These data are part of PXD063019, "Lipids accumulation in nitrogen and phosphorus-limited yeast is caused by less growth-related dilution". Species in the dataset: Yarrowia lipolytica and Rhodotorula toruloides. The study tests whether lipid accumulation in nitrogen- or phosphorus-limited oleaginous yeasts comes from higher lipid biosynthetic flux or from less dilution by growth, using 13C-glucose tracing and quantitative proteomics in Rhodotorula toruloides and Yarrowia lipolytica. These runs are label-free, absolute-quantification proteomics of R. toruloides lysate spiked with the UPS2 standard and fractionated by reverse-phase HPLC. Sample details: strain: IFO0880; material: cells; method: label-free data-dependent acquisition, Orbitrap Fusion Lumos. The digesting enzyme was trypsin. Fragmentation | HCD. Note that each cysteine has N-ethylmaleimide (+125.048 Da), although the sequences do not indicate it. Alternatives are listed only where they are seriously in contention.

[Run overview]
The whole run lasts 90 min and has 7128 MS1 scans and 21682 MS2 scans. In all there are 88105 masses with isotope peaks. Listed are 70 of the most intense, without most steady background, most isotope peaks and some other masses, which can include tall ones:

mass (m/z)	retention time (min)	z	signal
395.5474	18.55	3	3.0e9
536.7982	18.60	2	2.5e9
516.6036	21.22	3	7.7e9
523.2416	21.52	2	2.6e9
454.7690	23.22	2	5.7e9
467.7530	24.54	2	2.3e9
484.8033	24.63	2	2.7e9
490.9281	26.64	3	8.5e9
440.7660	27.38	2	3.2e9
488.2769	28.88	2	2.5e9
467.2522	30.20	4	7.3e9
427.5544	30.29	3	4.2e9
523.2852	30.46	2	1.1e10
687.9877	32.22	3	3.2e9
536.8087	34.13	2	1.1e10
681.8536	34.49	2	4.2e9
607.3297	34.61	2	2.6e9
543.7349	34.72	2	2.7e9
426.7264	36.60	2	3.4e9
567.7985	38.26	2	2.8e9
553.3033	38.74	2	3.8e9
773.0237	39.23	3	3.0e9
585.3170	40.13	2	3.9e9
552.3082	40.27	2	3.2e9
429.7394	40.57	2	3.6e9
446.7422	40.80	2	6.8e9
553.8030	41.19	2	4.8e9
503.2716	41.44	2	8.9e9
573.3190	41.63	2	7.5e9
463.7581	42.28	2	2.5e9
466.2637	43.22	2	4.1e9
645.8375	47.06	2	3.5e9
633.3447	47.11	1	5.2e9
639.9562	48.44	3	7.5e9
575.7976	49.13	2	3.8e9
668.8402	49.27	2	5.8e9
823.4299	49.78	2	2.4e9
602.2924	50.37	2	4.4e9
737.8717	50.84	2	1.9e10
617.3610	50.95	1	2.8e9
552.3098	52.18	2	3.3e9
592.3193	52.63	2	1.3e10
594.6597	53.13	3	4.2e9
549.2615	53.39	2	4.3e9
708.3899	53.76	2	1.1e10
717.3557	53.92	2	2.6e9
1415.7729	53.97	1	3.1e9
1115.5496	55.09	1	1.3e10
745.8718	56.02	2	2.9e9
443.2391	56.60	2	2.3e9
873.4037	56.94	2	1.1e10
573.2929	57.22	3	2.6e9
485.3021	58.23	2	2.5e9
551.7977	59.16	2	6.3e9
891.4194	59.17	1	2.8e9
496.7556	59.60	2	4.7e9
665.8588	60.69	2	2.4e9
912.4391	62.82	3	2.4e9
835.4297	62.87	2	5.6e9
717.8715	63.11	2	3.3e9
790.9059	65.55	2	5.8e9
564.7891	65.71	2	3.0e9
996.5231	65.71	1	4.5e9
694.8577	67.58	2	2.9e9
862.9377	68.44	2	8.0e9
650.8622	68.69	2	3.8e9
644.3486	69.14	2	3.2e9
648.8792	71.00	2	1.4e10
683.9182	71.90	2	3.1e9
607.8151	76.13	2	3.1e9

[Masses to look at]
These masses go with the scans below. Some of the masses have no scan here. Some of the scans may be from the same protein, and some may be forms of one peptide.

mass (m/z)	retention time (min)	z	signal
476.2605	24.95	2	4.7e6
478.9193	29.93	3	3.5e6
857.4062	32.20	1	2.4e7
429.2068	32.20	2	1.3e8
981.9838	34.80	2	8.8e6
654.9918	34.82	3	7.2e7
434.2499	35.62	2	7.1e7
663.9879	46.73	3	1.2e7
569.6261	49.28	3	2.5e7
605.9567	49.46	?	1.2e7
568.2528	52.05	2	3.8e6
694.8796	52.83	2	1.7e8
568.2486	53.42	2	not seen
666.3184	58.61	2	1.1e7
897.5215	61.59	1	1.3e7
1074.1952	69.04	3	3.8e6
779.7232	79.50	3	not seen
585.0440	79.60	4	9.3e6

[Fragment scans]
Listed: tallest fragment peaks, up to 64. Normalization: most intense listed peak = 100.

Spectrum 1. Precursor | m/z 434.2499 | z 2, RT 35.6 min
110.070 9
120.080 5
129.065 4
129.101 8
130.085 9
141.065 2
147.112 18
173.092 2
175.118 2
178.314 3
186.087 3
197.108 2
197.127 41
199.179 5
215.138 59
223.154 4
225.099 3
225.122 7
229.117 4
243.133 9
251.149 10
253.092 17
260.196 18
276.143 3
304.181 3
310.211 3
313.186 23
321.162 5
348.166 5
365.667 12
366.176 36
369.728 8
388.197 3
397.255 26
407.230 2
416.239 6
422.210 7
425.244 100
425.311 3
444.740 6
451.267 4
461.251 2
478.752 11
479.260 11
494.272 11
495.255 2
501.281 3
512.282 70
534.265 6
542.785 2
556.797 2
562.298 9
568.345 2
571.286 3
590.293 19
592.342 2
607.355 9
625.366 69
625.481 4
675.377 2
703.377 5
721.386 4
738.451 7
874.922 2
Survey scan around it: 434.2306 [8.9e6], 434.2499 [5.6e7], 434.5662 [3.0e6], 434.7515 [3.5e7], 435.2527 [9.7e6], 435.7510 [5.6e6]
Assigned peaks: 147.112 (y1 +K), 260.196 (y2 +L), 397.255 (y3 +H), 512.282 (y4 +D), 625.366 (y5 +I), 313.186 (y5²⁺), 738.451 (y6 +L), 369.728 (y6²⁺), 243.133 (b2 +EL), 721.386 (b6), 129.101 (y1-H2O), 130.085 (y1-NH3), 494.272 (y4-H2O), 495.255 (y4-NH3), 607.355 (y5-H2O), 304.181 (y5-H2O²⁺), 225.122 (b2-H2O), 590.293 (b5-H2O), 703.377 (b6-H2O), 215.138 (a2), 425.244 (precursor-H2O²⁺), 223.154 (internal-HL-CO), 225.099 (internal-DH-CO), 229.117 (internal-ID), 251.149 (internal-HL), 253.092 (internal-DH), 366.176 (internal-IDH), 479.260 (internal-LIDH), 110.070 (imm. H)
Likeliest peptide: ELIDHLK
Estimated confidence: good, 95%
Other candidates: none in contention

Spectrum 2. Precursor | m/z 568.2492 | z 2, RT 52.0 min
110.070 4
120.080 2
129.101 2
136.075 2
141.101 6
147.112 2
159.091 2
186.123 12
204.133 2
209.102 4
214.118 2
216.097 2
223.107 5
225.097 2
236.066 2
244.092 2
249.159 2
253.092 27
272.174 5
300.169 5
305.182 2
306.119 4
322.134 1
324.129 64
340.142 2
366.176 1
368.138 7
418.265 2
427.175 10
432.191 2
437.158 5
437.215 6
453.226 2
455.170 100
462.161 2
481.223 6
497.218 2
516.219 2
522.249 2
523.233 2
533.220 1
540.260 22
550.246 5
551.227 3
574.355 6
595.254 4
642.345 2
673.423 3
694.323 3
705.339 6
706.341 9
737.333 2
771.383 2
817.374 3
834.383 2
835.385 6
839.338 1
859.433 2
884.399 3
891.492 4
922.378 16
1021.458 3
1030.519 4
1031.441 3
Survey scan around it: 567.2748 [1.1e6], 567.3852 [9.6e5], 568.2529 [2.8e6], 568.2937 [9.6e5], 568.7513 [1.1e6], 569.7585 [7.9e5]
Assigned peaks: 147.112 (y1 +K), 204.133 (y2 +G), 432.191 (y3 +C), 595.254 (y4 +Y), 694.323 (y5 +V), 922.378 (y6 +C), 214.118 (b2 +NV), 129.101 (y1-H2O), 523.233 (b4-H2O), 186.123 (a2), 136.075 (imm. Y)
Likeliest peptide: NVCVYCGK
Estimated confidence: good, 90%
Other candidates: none in contention

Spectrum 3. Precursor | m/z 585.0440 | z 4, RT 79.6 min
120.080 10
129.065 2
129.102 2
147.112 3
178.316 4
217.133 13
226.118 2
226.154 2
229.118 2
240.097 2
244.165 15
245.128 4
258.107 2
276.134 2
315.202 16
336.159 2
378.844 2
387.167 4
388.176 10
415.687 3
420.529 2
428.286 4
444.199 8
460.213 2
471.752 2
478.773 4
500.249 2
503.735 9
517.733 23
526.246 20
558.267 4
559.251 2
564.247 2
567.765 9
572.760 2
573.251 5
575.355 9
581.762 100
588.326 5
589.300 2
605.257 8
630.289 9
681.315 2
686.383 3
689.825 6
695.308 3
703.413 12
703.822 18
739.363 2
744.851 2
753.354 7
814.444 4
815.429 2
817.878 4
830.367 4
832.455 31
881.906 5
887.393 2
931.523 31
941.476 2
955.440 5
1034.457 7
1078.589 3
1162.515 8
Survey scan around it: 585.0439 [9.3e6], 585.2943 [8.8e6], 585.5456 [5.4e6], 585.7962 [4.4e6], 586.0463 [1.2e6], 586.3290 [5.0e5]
Assigned peaks: 147.112 (y1 +K), 244.165 (y2 +P), 315.202 (y3 +A), 428.286 (y4 +I), 575.355 (y5 +F), 703.413 (y6 +Q), 832.455 (y7 +E), 931.523 (y8 +V), 1078.589 (y9 +F), 588.326 (y10²⁺ +P), 605.257 (b5), 830.367 (b7 +PQ), 415.687 (b7²⁺), 887.393 (b8 +G), 444.199 (b8²⁺), 1034.457 (b9 +F), 517.733 (b9²⁺), 1162.515 (b10 +Q), 581.762 (b10²⁺), 388.176 (b10³⁺), 630.289 (b11²⁺ +P), 420.529 (b11³⁺), 703.822 (b12²⁺ +F), 753.354 (b13²⁺ +V), 817.878 (b14²⁺ +E), 881.906 (b15²⁺ +Q), 955.440 (b16²⁺ +F), 129.102 (y1-H2O), 226.154 (y2-H2O), 686.383 (y6-NH3), 814.444 (y7-H2O), 815.429 (y7-NH3), 572.760 (b10-H2O²⁺), 573.251 (b10-NH3²⁺), 695.308 (b12-NH3²⁺), 217.133 (internal-PF-CO), 226.118 (internal-PQ), 229.118 (internal-VE), 240.097 (internal-EQ-H2O), 245.128 (internal-PF), 258.107 (internal-EQ), 276.134 (internal-FQ), 558.267 (internal-PQGFQ), 120.080 (imm. F)
Likeliest peptide: GHSHWPQGFQPFVEQFIAPK
Estimated confidence: firm, 99%
Other candidates: none in contention

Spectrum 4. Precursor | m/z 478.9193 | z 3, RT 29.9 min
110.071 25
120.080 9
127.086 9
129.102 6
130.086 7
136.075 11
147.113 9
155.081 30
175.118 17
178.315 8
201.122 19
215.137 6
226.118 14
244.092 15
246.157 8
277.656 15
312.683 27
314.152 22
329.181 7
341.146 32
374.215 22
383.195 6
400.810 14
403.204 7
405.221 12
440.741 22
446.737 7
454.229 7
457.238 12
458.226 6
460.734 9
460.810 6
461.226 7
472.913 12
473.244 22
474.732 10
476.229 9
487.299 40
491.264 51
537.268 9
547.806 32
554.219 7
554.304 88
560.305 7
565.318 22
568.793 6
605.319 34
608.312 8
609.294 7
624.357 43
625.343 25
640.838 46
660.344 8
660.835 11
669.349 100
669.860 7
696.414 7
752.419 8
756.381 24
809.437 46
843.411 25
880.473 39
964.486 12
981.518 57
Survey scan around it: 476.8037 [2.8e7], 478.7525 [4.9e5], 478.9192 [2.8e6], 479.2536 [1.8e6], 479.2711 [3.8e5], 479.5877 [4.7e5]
Assigned peaks: 175.118 (y1 +R), 246.157 (y2 +A), 374.215 (y3 +Q), 487.299 (y4 +L), 624.357 (y5 +H), 312.683 (y5²⁺), 752.419 (y6 +Q), 809.437 (y7 +G), 405.221 (y7²⁺), 880.473 (y8 +A), 440.741 (y8²⁺), 981.518 (y9 +T), 491.264 (y9²⁺), 547.806 (y10²⁺ +I), 605.319 (y11²⁺ +D), 640.838 (y12²⁺ +A), 669.349 (y13²⁺ +G), 155.081 (b2 +PG), 226.118 (b3 +A), 341.146 (b4 +D), 454.229 (b5 +I), 474.732 (b10²⁺), 964.486 (y9-NH3), 660.344 (y13-H2O²⁺), 660.835 (y13-NH3²⁺), 537.268 (b6-H2O), 127.086 (a2), 472.913 (precursor-H2O³⁺), 473.244 (precursor-NH3³⁺), 215.137 (internal-IT), 244.092 (internal-GAD), 110.071 (imm. H)
Likeliest peptide: PGADITAGQHLQAR
Estimated confidence: firm, 99%
Other candidates: none in contention

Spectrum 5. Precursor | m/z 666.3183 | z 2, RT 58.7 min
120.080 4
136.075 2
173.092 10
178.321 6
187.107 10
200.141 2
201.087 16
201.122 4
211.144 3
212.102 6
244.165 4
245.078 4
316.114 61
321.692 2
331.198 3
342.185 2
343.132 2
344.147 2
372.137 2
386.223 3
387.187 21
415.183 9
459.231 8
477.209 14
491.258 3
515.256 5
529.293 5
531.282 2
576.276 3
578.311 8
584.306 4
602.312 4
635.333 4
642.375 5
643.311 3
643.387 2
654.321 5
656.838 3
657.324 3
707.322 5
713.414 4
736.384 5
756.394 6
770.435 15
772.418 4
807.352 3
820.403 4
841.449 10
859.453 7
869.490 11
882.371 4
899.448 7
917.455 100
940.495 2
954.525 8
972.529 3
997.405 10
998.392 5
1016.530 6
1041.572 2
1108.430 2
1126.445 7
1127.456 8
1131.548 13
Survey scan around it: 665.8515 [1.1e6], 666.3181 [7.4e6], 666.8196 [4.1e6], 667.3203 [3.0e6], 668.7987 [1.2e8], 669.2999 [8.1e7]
Assigned peaks: 477.209 (y4), 576.276 (y5 +V), 707.322 (y6 +M), 820.403 (y7 +L), 917.455 (y8 +P), 459.231 (y8²⁺), 1016.530 (y9 +V), 1131.548 (y10 +D), 201.087 (b2 +AE), 316.114 (b3 +D), 415.183 (b4 +V), 899.448 (y8-H2O), 173.092 (a2), 387.187 (a4), 211.144 (internal-PL), 245.078 (internal-ED), 342.185 (internal-PLM), 344.147 (internal-EDV), 578.311 (internal-PLMVH), 635.333 (internal-PLMVHG), 136.075 (imm. Y)
Likeliest peptide: AEDVPLMVHGTY
Estimated confidence: firm, 99%
Other candidates: none in contention

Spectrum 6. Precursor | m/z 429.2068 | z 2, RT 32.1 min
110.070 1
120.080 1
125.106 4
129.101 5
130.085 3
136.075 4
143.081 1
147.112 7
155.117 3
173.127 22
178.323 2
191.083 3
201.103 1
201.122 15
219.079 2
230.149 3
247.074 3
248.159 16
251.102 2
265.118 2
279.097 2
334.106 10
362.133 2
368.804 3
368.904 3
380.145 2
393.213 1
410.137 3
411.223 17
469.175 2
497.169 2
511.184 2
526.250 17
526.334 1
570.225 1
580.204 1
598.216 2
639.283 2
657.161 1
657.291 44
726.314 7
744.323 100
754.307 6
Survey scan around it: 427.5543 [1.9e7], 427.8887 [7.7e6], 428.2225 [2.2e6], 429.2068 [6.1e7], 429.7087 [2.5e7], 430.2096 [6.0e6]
Assigned peaks: 147.112 (y1 +K), 248.159 (y2 +T), 411.223 (y3 +Y), 526.250 (y4 +D), 657.291 (y5 +M), 744.323 (y6 +S), 201.122 (b2 +LS), 129.101 (y1-H2O), 130.085 (y1-NH3), 230.149 (y2-H2O), 393.213 (y3-H2O), 639.283 (y5-H2O), 726.314 (y6-H2O), 173.127 (a2), 191.083 (internal-SM-CO), 219.079 (internal-SM), 247.074 (internal-MD), 251.102 (internal-DY-CO), 265.118 (internal-YT), 279.097 (internal-DY), 334.106 (internal-SMD), 362.133 (internal-DYT-H2O), 380.145 (internal-DYT), 410.137 (internal-MDY), 497.169 (internal-SMDY), 511.184 (internal-MDYT), 136.075 (imm. Y)
Likeliest peptide: LSMDYTK
Estimated confidence: firm, 99%
Other candidates: none in contention

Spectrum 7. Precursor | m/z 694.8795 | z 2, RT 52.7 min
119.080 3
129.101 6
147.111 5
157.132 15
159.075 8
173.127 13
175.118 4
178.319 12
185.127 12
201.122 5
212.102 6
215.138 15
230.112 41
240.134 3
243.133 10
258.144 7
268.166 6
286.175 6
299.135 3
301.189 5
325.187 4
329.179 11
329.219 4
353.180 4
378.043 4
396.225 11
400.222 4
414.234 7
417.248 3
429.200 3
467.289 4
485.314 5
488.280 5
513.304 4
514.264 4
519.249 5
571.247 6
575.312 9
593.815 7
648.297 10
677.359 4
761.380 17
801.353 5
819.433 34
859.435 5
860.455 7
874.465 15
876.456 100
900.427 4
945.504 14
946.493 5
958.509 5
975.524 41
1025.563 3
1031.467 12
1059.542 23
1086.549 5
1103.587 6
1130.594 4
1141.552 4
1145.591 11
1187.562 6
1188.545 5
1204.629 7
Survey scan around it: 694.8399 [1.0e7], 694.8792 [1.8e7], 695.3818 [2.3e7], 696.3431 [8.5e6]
Assigned peaks: 147.111 (y1 +K), 417.248 (y4 +AQA), 488.280 (y5 +A), 575.312 (y6 +S), 819.433 (y8 +PF), 876.456 (y9 +G), 975.524 (y10 +V), 1103.587 (y11 +Q), 1204.629 (y12 +T), 185.127 (b2 +AL), 286.175 (b3 +T), 414.234 (b4 +Q), 513.304 (b5 +V), 129.101 (y1-H2O), 201.122 (y2-NH3), 329.179 (y3-NH3), 400.222 (y4-NH3), 353.180 (y7-NH3²⁺), 859.435 (y9-NH3), 958.509 (y10-NH3), 1086.549 (y11-NH3), 593.815 (y12-H2O²⁺), 268.166 (b3-H2O), 396.225 (b4-H2O), 157.132 (a2), 159.075 (internal-SA), 212.102 (internal-TQ-H2O), 215.138 (internal-LT), 230.112 (internal-TQ)
Likeliest peptide: ALTQVGPFSAAQAK
Estimated confidence: firm, 99%
Other candidates: none in contention

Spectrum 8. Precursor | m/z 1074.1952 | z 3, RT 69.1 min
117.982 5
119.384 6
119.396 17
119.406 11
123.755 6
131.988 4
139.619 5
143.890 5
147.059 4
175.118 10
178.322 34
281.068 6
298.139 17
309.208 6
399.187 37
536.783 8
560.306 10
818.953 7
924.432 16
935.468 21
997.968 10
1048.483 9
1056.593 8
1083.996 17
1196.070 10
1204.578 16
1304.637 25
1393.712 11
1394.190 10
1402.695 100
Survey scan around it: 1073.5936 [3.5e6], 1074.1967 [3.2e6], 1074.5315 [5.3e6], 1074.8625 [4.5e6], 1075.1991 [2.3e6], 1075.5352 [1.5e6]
Assigned peaks: 560.306 (y5), 924.432 (y17²⁺), 997.968 (y18²⁺ +F), 1048.483 (y19²⁺ +T), 1083.996 (y20²⁺ +A), 1204.578 (y22²⁺ +QL), 1304.637 (y24²⁺ +SI), 1402.695 (y26²⁺ +PV), 1196.070 (y22-NH3²⁺), 1393.712 (y26-H2O²⁺), 1394.190 (y26-NH3²⁺), 298.139 (b3-H2O), 399.187 (b4-H2O)
Likeliest peptide: (+42.01)-ATTTPVSIQLATFPHSHSQSPDDLSPTSQK
Estimated confidence: good, 90%
Other candidates: none in contention

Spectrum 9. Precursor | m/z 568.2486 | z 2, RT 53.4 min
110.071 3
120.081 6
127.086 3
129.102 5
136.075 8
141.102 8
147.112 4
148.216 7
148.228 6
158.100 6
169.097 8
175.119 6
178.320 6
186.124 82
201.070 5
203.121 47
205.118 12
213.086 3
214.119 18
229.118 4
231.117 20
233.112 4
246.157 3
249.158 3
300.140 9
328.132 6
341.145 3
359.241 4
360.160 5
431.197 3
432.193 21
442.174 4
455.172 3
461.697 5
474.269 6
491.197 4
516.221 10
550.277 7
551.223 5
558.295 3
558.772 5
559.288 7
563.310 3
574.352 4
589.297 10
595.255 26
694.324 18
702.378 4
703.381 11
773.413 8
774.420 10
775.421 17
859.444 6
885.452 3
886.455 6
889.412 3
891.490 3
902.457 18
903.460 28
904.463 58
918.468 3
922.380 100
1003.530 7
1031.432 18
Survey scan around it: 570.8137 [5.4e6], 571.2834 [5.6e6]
The same precursor as scan 2. Shared peaks include that scan's b2, y1, y3, y4, y5 and y6.
Assigned peaks: 147.112 (y1 +K), 432.193 (y3 +CG), 595.255 (y4 +Y), 694.324 (y5 +V), 922.380 (y6 +C), 461.697 (y6²⁺), 214.119 (b2 +NV), 442.174 (b3 +C), 129.102 (y1-H2O), 186.124 (a2), 491.197 (internal-CVY), 136.075 (imm. Y)
Likeliest peptide: NVCVYCGK
Estimated confidence: firm, 98%
Other candidates: none in contention

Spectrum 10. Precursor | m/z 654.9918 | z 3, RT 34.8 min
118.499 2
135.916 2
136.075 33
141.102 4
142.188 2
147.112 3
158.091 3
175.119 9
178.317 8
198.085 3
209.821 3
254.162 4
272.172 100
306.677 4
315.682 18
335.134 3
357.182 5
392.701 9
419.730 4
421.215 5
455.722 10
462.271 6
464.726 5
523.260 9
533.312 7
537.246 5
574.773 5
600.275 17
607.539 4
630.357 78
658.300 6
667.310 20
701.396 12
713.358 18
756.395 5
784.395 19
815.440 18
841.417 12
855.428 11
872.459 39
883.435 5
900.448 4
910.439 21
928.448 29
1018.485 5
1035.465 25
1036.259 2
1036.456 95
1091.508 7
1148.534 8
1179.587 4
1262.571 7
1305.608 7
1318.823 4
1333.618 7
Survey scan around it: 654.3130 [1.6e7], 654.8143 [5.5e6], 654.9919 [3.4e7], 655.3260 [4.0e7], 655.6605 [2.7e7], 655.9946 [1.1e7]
Assigned peaks: 175.119 (y1 +R), 462.271 (y4 +TVS), 533.312 (y5 +A), 630.357 (y6 +P), 315.682 (y6²⁺), 701.396 (y7 +A), 815.440 (y8 +N), 872.459 (y9 +G), 1179.587 (y12 +GSY), 254.162 (b2 +RP), 600.275 (b6), 713.358 (b7 +L), 357.182 (b7²⁺), 784.395 (b8 +A), 392.701 (b8²⁺), 841.417 (b9 +G), 421.215 (b9²⁺), 928.448 (b10 +S), 464.726 (b10²⁺), 1091.508 (b11 +Y), 1148.534 (b12 +G), 574.773 (b12²⁺), 1262.571 (b13 +N), 1333.618 (b14 +A), 667.310 (b14²⁺), 158.091 (y1-NH3), 306.677 (y6-H2O²⁺), 855.428 (y9-NH3), 1018.485 (y10-NH3), 910.439 (b10-H2O), 455.722 (b10-H2O²⁺), 537.246 (b11-H2O²⁺), 658.300 (b14-H2O²⁺), 756.395 (a8), 900.448 (a10), 335.134 (internal-YGN), 136.075 (imm. Y)
Likeliest peptide: RPSSGDLAGSYGNAPATVSR
Estimated confidence: firm, 99%
Other candidates: none in contention

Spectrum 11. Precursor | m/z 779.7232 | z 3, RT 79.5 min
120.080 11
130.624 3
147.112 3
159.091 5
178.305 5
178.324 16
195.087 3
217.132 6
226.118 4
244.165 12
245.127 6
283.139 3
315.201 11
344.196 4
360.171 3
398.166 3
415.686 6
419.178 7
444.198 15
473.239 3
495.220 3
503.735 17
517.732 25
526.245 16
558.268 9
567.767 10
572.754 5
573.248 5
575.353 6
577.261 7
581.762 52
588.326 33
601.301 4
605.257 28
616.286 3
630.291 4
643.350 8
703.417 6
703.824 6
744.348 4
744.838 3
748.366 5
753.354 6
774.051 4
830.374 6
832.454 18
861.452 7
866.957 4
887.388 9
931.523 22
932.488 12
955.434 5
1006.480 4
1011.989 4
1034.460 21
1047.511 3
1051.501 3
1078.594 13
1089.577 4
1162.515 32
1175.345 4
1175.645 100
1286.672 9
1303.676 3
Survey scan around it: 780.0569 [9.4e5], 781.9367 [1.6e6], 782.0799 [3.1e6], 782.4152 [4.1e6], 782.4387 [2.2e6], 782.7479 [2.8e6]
Same neutral mass as scan 3, in a different charge state and at about the same time. Recurring here: that scan's y2, y3, y5, y6, y7, y8, y9 and y10²⁺.
Assigned peaks: 147.112 (y1 +K), 244.165 (y2 +P), 315.201 (y3 +A), 575.353 (y5 +FI), 703.417 (y6 +Q), 832.454 (y7 +E), 931.523 (y8 +V), 1078.594 (y9 +F), 1175.645 (y10 +P), 588.326 (y10²⁺), 866.957 (y15²⁺), 195.087 (b2 +GH), 419.178 (b4 +SH), 605.257 (b5 +W), 830.374 (b7 +PQ), 415.686 (b7²⁺), 887.388 (b8 +G), 444.198 (b8²⁺), 1034.460 (b9 +F), 517.732 (b9²⁺), 1162.515 (b10 +Q), 581.762 (b10²⁺), 630.291 (b11²⁺ +P), 703.824 (b12²⁺ +F), 753.354 (b13²⁺ +V), 955.434 (b16²⁺ +EQF), 1011.989 (b17²⁺ +I), 1047.511 (b18²⁺ +A), 1286.672 (y11-NH3), 643.350 (y11-H2O²⁺), 572.754 (b10-H2O²⁺), 573.248 (b10-NH3²⁺), 744.348 (b13-H2O²⁺), 744.838 (b13-NH3²⁺), 577.261 (a5), 774.051 (precursor-NH3³⁺), 217.132 (internal-PF-CO), 226.118 (internal-PQ), 245.127 (internal-PF), 283.139 (internal-PQG), 344.196 (internal-PFV), 473.239 (internal-PFVE), 558.268 (internal-PQGFQ), 601.301 (internal-PFVEQ), 748.366 (internal-PFVEQF), 120.080 (imm. F), 159.091 (imm. W)
Likeliest peptide: GHSHWPQGFQPFVEQFIAPK
Estimated confidence: firm, 99%
Other candidates: none in contention

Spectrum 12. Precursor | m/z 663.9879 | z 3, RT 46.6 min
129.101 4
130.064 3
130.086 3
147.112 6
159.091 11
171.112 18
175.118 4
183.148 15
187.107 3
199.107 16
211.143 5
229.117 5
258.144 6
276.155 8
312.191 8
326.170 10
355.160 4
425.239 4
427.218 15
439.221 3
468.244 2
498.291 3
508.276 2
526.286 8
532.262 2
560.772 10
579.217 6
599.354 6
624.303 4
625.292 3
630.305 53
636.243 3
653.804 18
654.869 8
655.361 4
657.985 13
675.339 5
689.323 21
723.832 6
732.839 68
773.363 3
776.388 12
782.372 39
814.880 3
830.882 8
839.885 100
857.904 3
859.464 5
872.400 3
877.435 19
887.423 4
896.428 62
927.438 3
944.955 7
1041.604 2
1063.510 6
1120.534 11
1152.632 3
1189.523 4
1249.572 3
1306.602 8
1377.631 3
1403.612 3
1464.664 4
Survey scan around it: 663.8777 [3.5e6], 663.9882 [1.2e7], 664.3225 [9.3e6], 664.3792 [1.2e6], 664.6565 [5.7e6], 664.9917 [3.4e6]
Assigned peaks: 147.112 (y1 +K), 276.155 (y2 +E), 675.339 (y6), 776.388 (y7 +T), 877.435 (y8 +T), 439.221 (y8²⁺), 1063.510 (y9 +W), 532.262 (y9²⁺), 1120.534 (y10 +G), 560.772 (y10²⁺), 1249.572 (y11 +E), 625.292 (y11²⁺), 1306.602 (y12 +G), 653.804 (y12²⁺), 1377.631 (y13 +A), 689.323 (y13²⁺), 1464.664 (y14 +S), 732.839 (y14²⁺), 782.372 (y15²⁺ +V), 839.885 (y16²⁺ +D), 896.428 (y17²⁺ +I), 944.955 (y18²⁺ +P), 630.305 (y18³⁺), 199.107 (b2 +TP), 312.191 (b3 +I), 427.218 (b4 +D), 526.286 (b5 +V), 927.438 (b10), 857.904 (b17²⁺), 129.101 (y1-H2O), 130.086 (y1-NH3), 258.144 (y2-H2O), 723.832 (y14-H2O²⁺), 773.363 (y15-H2O²⁺), 830.882 (y16-H2O²⁺), 887.423 (y17-H2O²⁺), 508.276 (b5-H2O), 171.112 (a2), 498.291 (a5), 657.985 (precursor-H2O³⁺), 183.148 (internal-PI-CO), 187.107 (internal-VS), 211.143 (internal-PI), 229.117 (internal-ID), 326.170 (internal-PID), 425.239 (internal-PIDV), 159.091 (imm. W)
Likeliest peptide: TPIDVSAGEGWTTGRGEEK
Estimated confidence: firm, 99%
Other candidates: none in contention

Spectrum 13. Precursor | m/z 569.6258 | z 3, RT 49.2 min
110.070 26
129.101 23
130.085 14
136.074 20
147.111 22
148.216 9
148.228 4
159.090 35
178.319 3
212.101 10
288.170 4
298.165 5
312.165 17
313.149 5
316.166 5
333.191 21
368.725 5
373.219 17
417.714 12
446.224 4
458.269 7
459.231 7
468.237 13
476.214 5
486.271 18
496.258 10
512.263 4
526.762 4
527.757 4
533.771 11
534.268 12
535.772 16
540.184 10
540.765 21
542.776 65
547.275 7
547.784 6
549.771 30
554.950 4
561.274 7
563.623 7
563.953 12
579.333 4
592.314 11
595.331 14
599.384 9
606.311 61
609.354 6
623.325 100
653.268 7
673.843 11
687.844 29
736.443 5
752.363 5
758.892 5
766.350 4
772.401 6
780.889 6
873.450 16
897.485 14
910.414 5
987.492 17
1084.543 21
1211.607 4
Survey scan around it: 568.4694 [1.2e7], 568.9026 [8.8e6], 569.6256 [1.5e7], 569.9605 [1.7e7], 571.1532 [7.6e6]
Assigned peaks: 147.111 (y1 +K), 333.191 (y2 +W), 496.258 (y3 +Y), 772.401 (y5 +YL), 873.450 (y6 +T), 987.492 (y7 +N), 1084.543 (y8 +P), 542.776 (y8²⁺), 486.271 (b4), 623.325 (b5 +H), 312.165 (b5²⁺), 417.714 (b7²⁺ +PN), 468.237 (b8²⁺ +T), 549.771 (b9²⁺ +Y), 1211.607 (b10 +L), 606.311 (b10²⁺), 687.844 (b11²⁺ +Y), 780.889 (b12²⁺ +W), 129.101 (y1-H2O), 130.085 (y1-NH3), 316.166 (y2-NH3), 592.314 (y4-NH3), 533.771 (y8-H2O²⁺), 534.268 (y8-NH3²⁺), 459.231 (b8-H2O²⁺), 540.765 (b9-H2O²⁺), 458.269 (a4), 595.331 (a5), 563.623 (precursor-H2O³⁺), 563.953 (precursor-NH3³⁺), 212.101 (internal-PN), 313.149 (internal-PNT), 476.214 (internal-PNTY), 752.363 (internal-PNTYLY), 110.070 (imm. H), 136.074 (imm. Y), 159.090 (imm. W)
Likeliest peptide: RDTIHPNTYLYWK
Estimated confidence: firm, 99%
Other candidates: none in contention

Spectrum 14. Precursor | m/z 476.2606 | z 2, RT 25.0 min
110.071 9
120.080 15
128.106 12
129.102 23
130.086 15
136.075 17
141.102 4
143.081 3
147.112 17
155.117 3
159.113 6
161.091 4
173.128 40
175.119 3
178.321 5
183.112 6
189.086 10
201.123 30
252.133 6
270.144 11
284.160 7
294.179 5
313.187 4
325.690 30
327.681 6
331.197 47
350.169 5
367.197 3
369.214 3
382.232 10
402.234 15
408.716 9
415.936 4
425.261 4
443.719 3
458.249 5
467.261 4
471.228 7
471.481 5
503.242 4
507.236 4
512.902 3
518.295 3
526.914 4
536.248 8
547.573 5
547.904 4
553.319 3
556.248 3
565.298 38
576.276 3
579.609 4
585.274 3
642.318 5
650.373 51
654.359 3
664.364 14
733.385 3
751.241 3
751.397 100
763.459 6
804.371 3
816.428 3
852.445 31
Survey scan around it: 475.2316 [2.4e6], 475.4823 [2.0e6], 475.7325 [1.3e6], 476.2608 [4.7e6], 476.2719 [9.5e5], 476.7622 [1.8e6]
Assigned peaks: 147.112 (y1 +K), 331.197 (y3 +PS), 402.234 (y4 +A), 565.298 (y5 +Y), 664.364 (y6 +V), 751.397 (y7 +S), 852.445 (y8 +T), 201.123 (b2 +VT), 129.102 (y1-H2O), 130.086 (y1-NH3), 313.187 (y3-H2O), 733.385 (y7-H2O), 367.197 (y7-H2O²⁺), 183.112 (b2-H2O), 270.144 (b3-H2O), 369.214 (b4-H2O), 173.128 (a2), 161.091 (internal-TS-CO), 189.086 (internal-TS), 350.169 (internal-SVY), 136.075 (imm. Y)
Likeliest peptide: VTSVYAPSK
Estimated confidence: firm, 99%
Other candidates: none in contention

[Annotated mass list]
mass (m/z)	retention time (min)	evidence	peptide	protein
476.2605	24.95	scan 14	VTSVYAPSK	Spindle assembly checkpoint component MAD1 (A0A0K3CC21)
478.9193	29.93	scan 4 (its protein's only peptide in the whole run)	PGADITAGQHLQAR	Fe2OG dioxygenase domain-containing protein (A0A0K3C8V4) (rests on one peptide)
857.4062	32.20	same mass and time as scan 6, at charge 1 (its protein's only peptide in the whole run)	LSMDYTK	SART-1 protein (A0A0K3CVB0) (rests on one peptide)
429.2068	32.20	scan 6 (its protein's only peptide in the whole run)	LSMDYTK	SART-1 protein (A0A0K3CVB0) (rests on one peptide)
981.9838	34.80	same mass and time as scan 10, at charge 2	RPSSGDLAGSYGNAPATVSR	Spindle assembly checkpoint component MAD1 (A0A0K3CC21)
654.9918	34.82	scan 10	RPSSGDLAGSYGNAPATVSR	Spindle assembly checkpoint component MAD1 (A0A0K3CC21)
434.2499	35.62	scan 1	ELIDHLK	BY PROTMAP: gi|472584118|gb|EMS21724.1| protease IV [Rhodosporidium toruloides NP11] gi|647394558|emb|CDR35789.1| RHTO0S01e07140g1_1 [Rhodosporidium toruloides] (A0A0K3CI81)
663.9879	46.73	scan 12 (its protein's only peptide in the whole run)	TPIDVSAGEGWTTGRGEEK	FGENESH: predicted gene_15.107 protein (A0A0K3CR67) (rests on one peptide)
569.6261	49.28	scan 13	RDTIHPNTYLYWK	BY PROTMAP: gi|472584118|gb|EMS21724.1| protease IV [Rhodosporidium toruloides NP11] gi|647394558|emb|CDR35789.1| RHTO0S01e07140g1_1 [Rhodosporidium toruloides] (A0A0K3CI81)
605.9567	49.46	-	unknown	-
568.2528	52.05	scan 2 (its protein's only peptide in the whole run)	NVCVYCGK	RHTO0S15e02696g1_1 (A0A061BD09) (rests on one peptide)
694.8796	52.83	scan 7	ALTQVGPFSAAQAK	BY PROTMAP: gi|472584118|gb|EMS21724.1| protease IV [Rhodosporidium toruloides NP11] gi|647394558|emb|CDR35789.1| RHTO0S01e07140g1_1 [Rhodosporidium toruloides] (A0A0K3CI81)
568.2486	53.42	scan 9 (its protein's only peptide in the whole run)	NVCVYCGK	RHTO0S15e02696g1_1 (A0A061BD09) (rests on one peptide)
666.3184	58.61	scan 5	AEDVPLMVHGTY	2'-phosphotransferase (A0A0K3C8H9)
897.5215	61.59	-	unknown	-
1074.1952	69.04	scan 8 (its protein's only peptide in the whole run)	(+42.01)-ATTTPVSIQLATFPHSHSQSPDDLSPTSQK	RHTO0S04e04588g1_1 (A0A061AQF3) (rests on one peptide)
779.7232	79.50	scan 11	GHSHWPQGFQPFVEQFIAPK	Phytanoyl-CoA dioxygenase (A0A2T0AEV2)
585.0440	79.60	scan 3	GHSHWPQGFQPFVEQFIAPK	Phytanoyl-CoA dioxygenase (A0A2T0AEV2)

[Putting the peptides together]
- Scans 1, 7 and 13: 3 peptides of BY PROTMAP: gi|472584118|gb|EMS21724.1| protease IV [Rhodosporidium toruloides NP11] gi|647394558|emb|CDR35789.1| RHTO0S01e07140g1_1 [Rhodosporidium toruloides] (FGENESH: predicted gene_10.47, A0A0K3CI81). These scans cover residues 76-88, 306-319 and 600-606 of its 928 residues.
- Scans 10 and 14: 2 peptides of Spindle assembly checkpoint component MAD1 (FGENESH: predicted gene_3.412, A0A0K3CC21). These scans cover residues 55-74 and 722-730 of its 802 residues.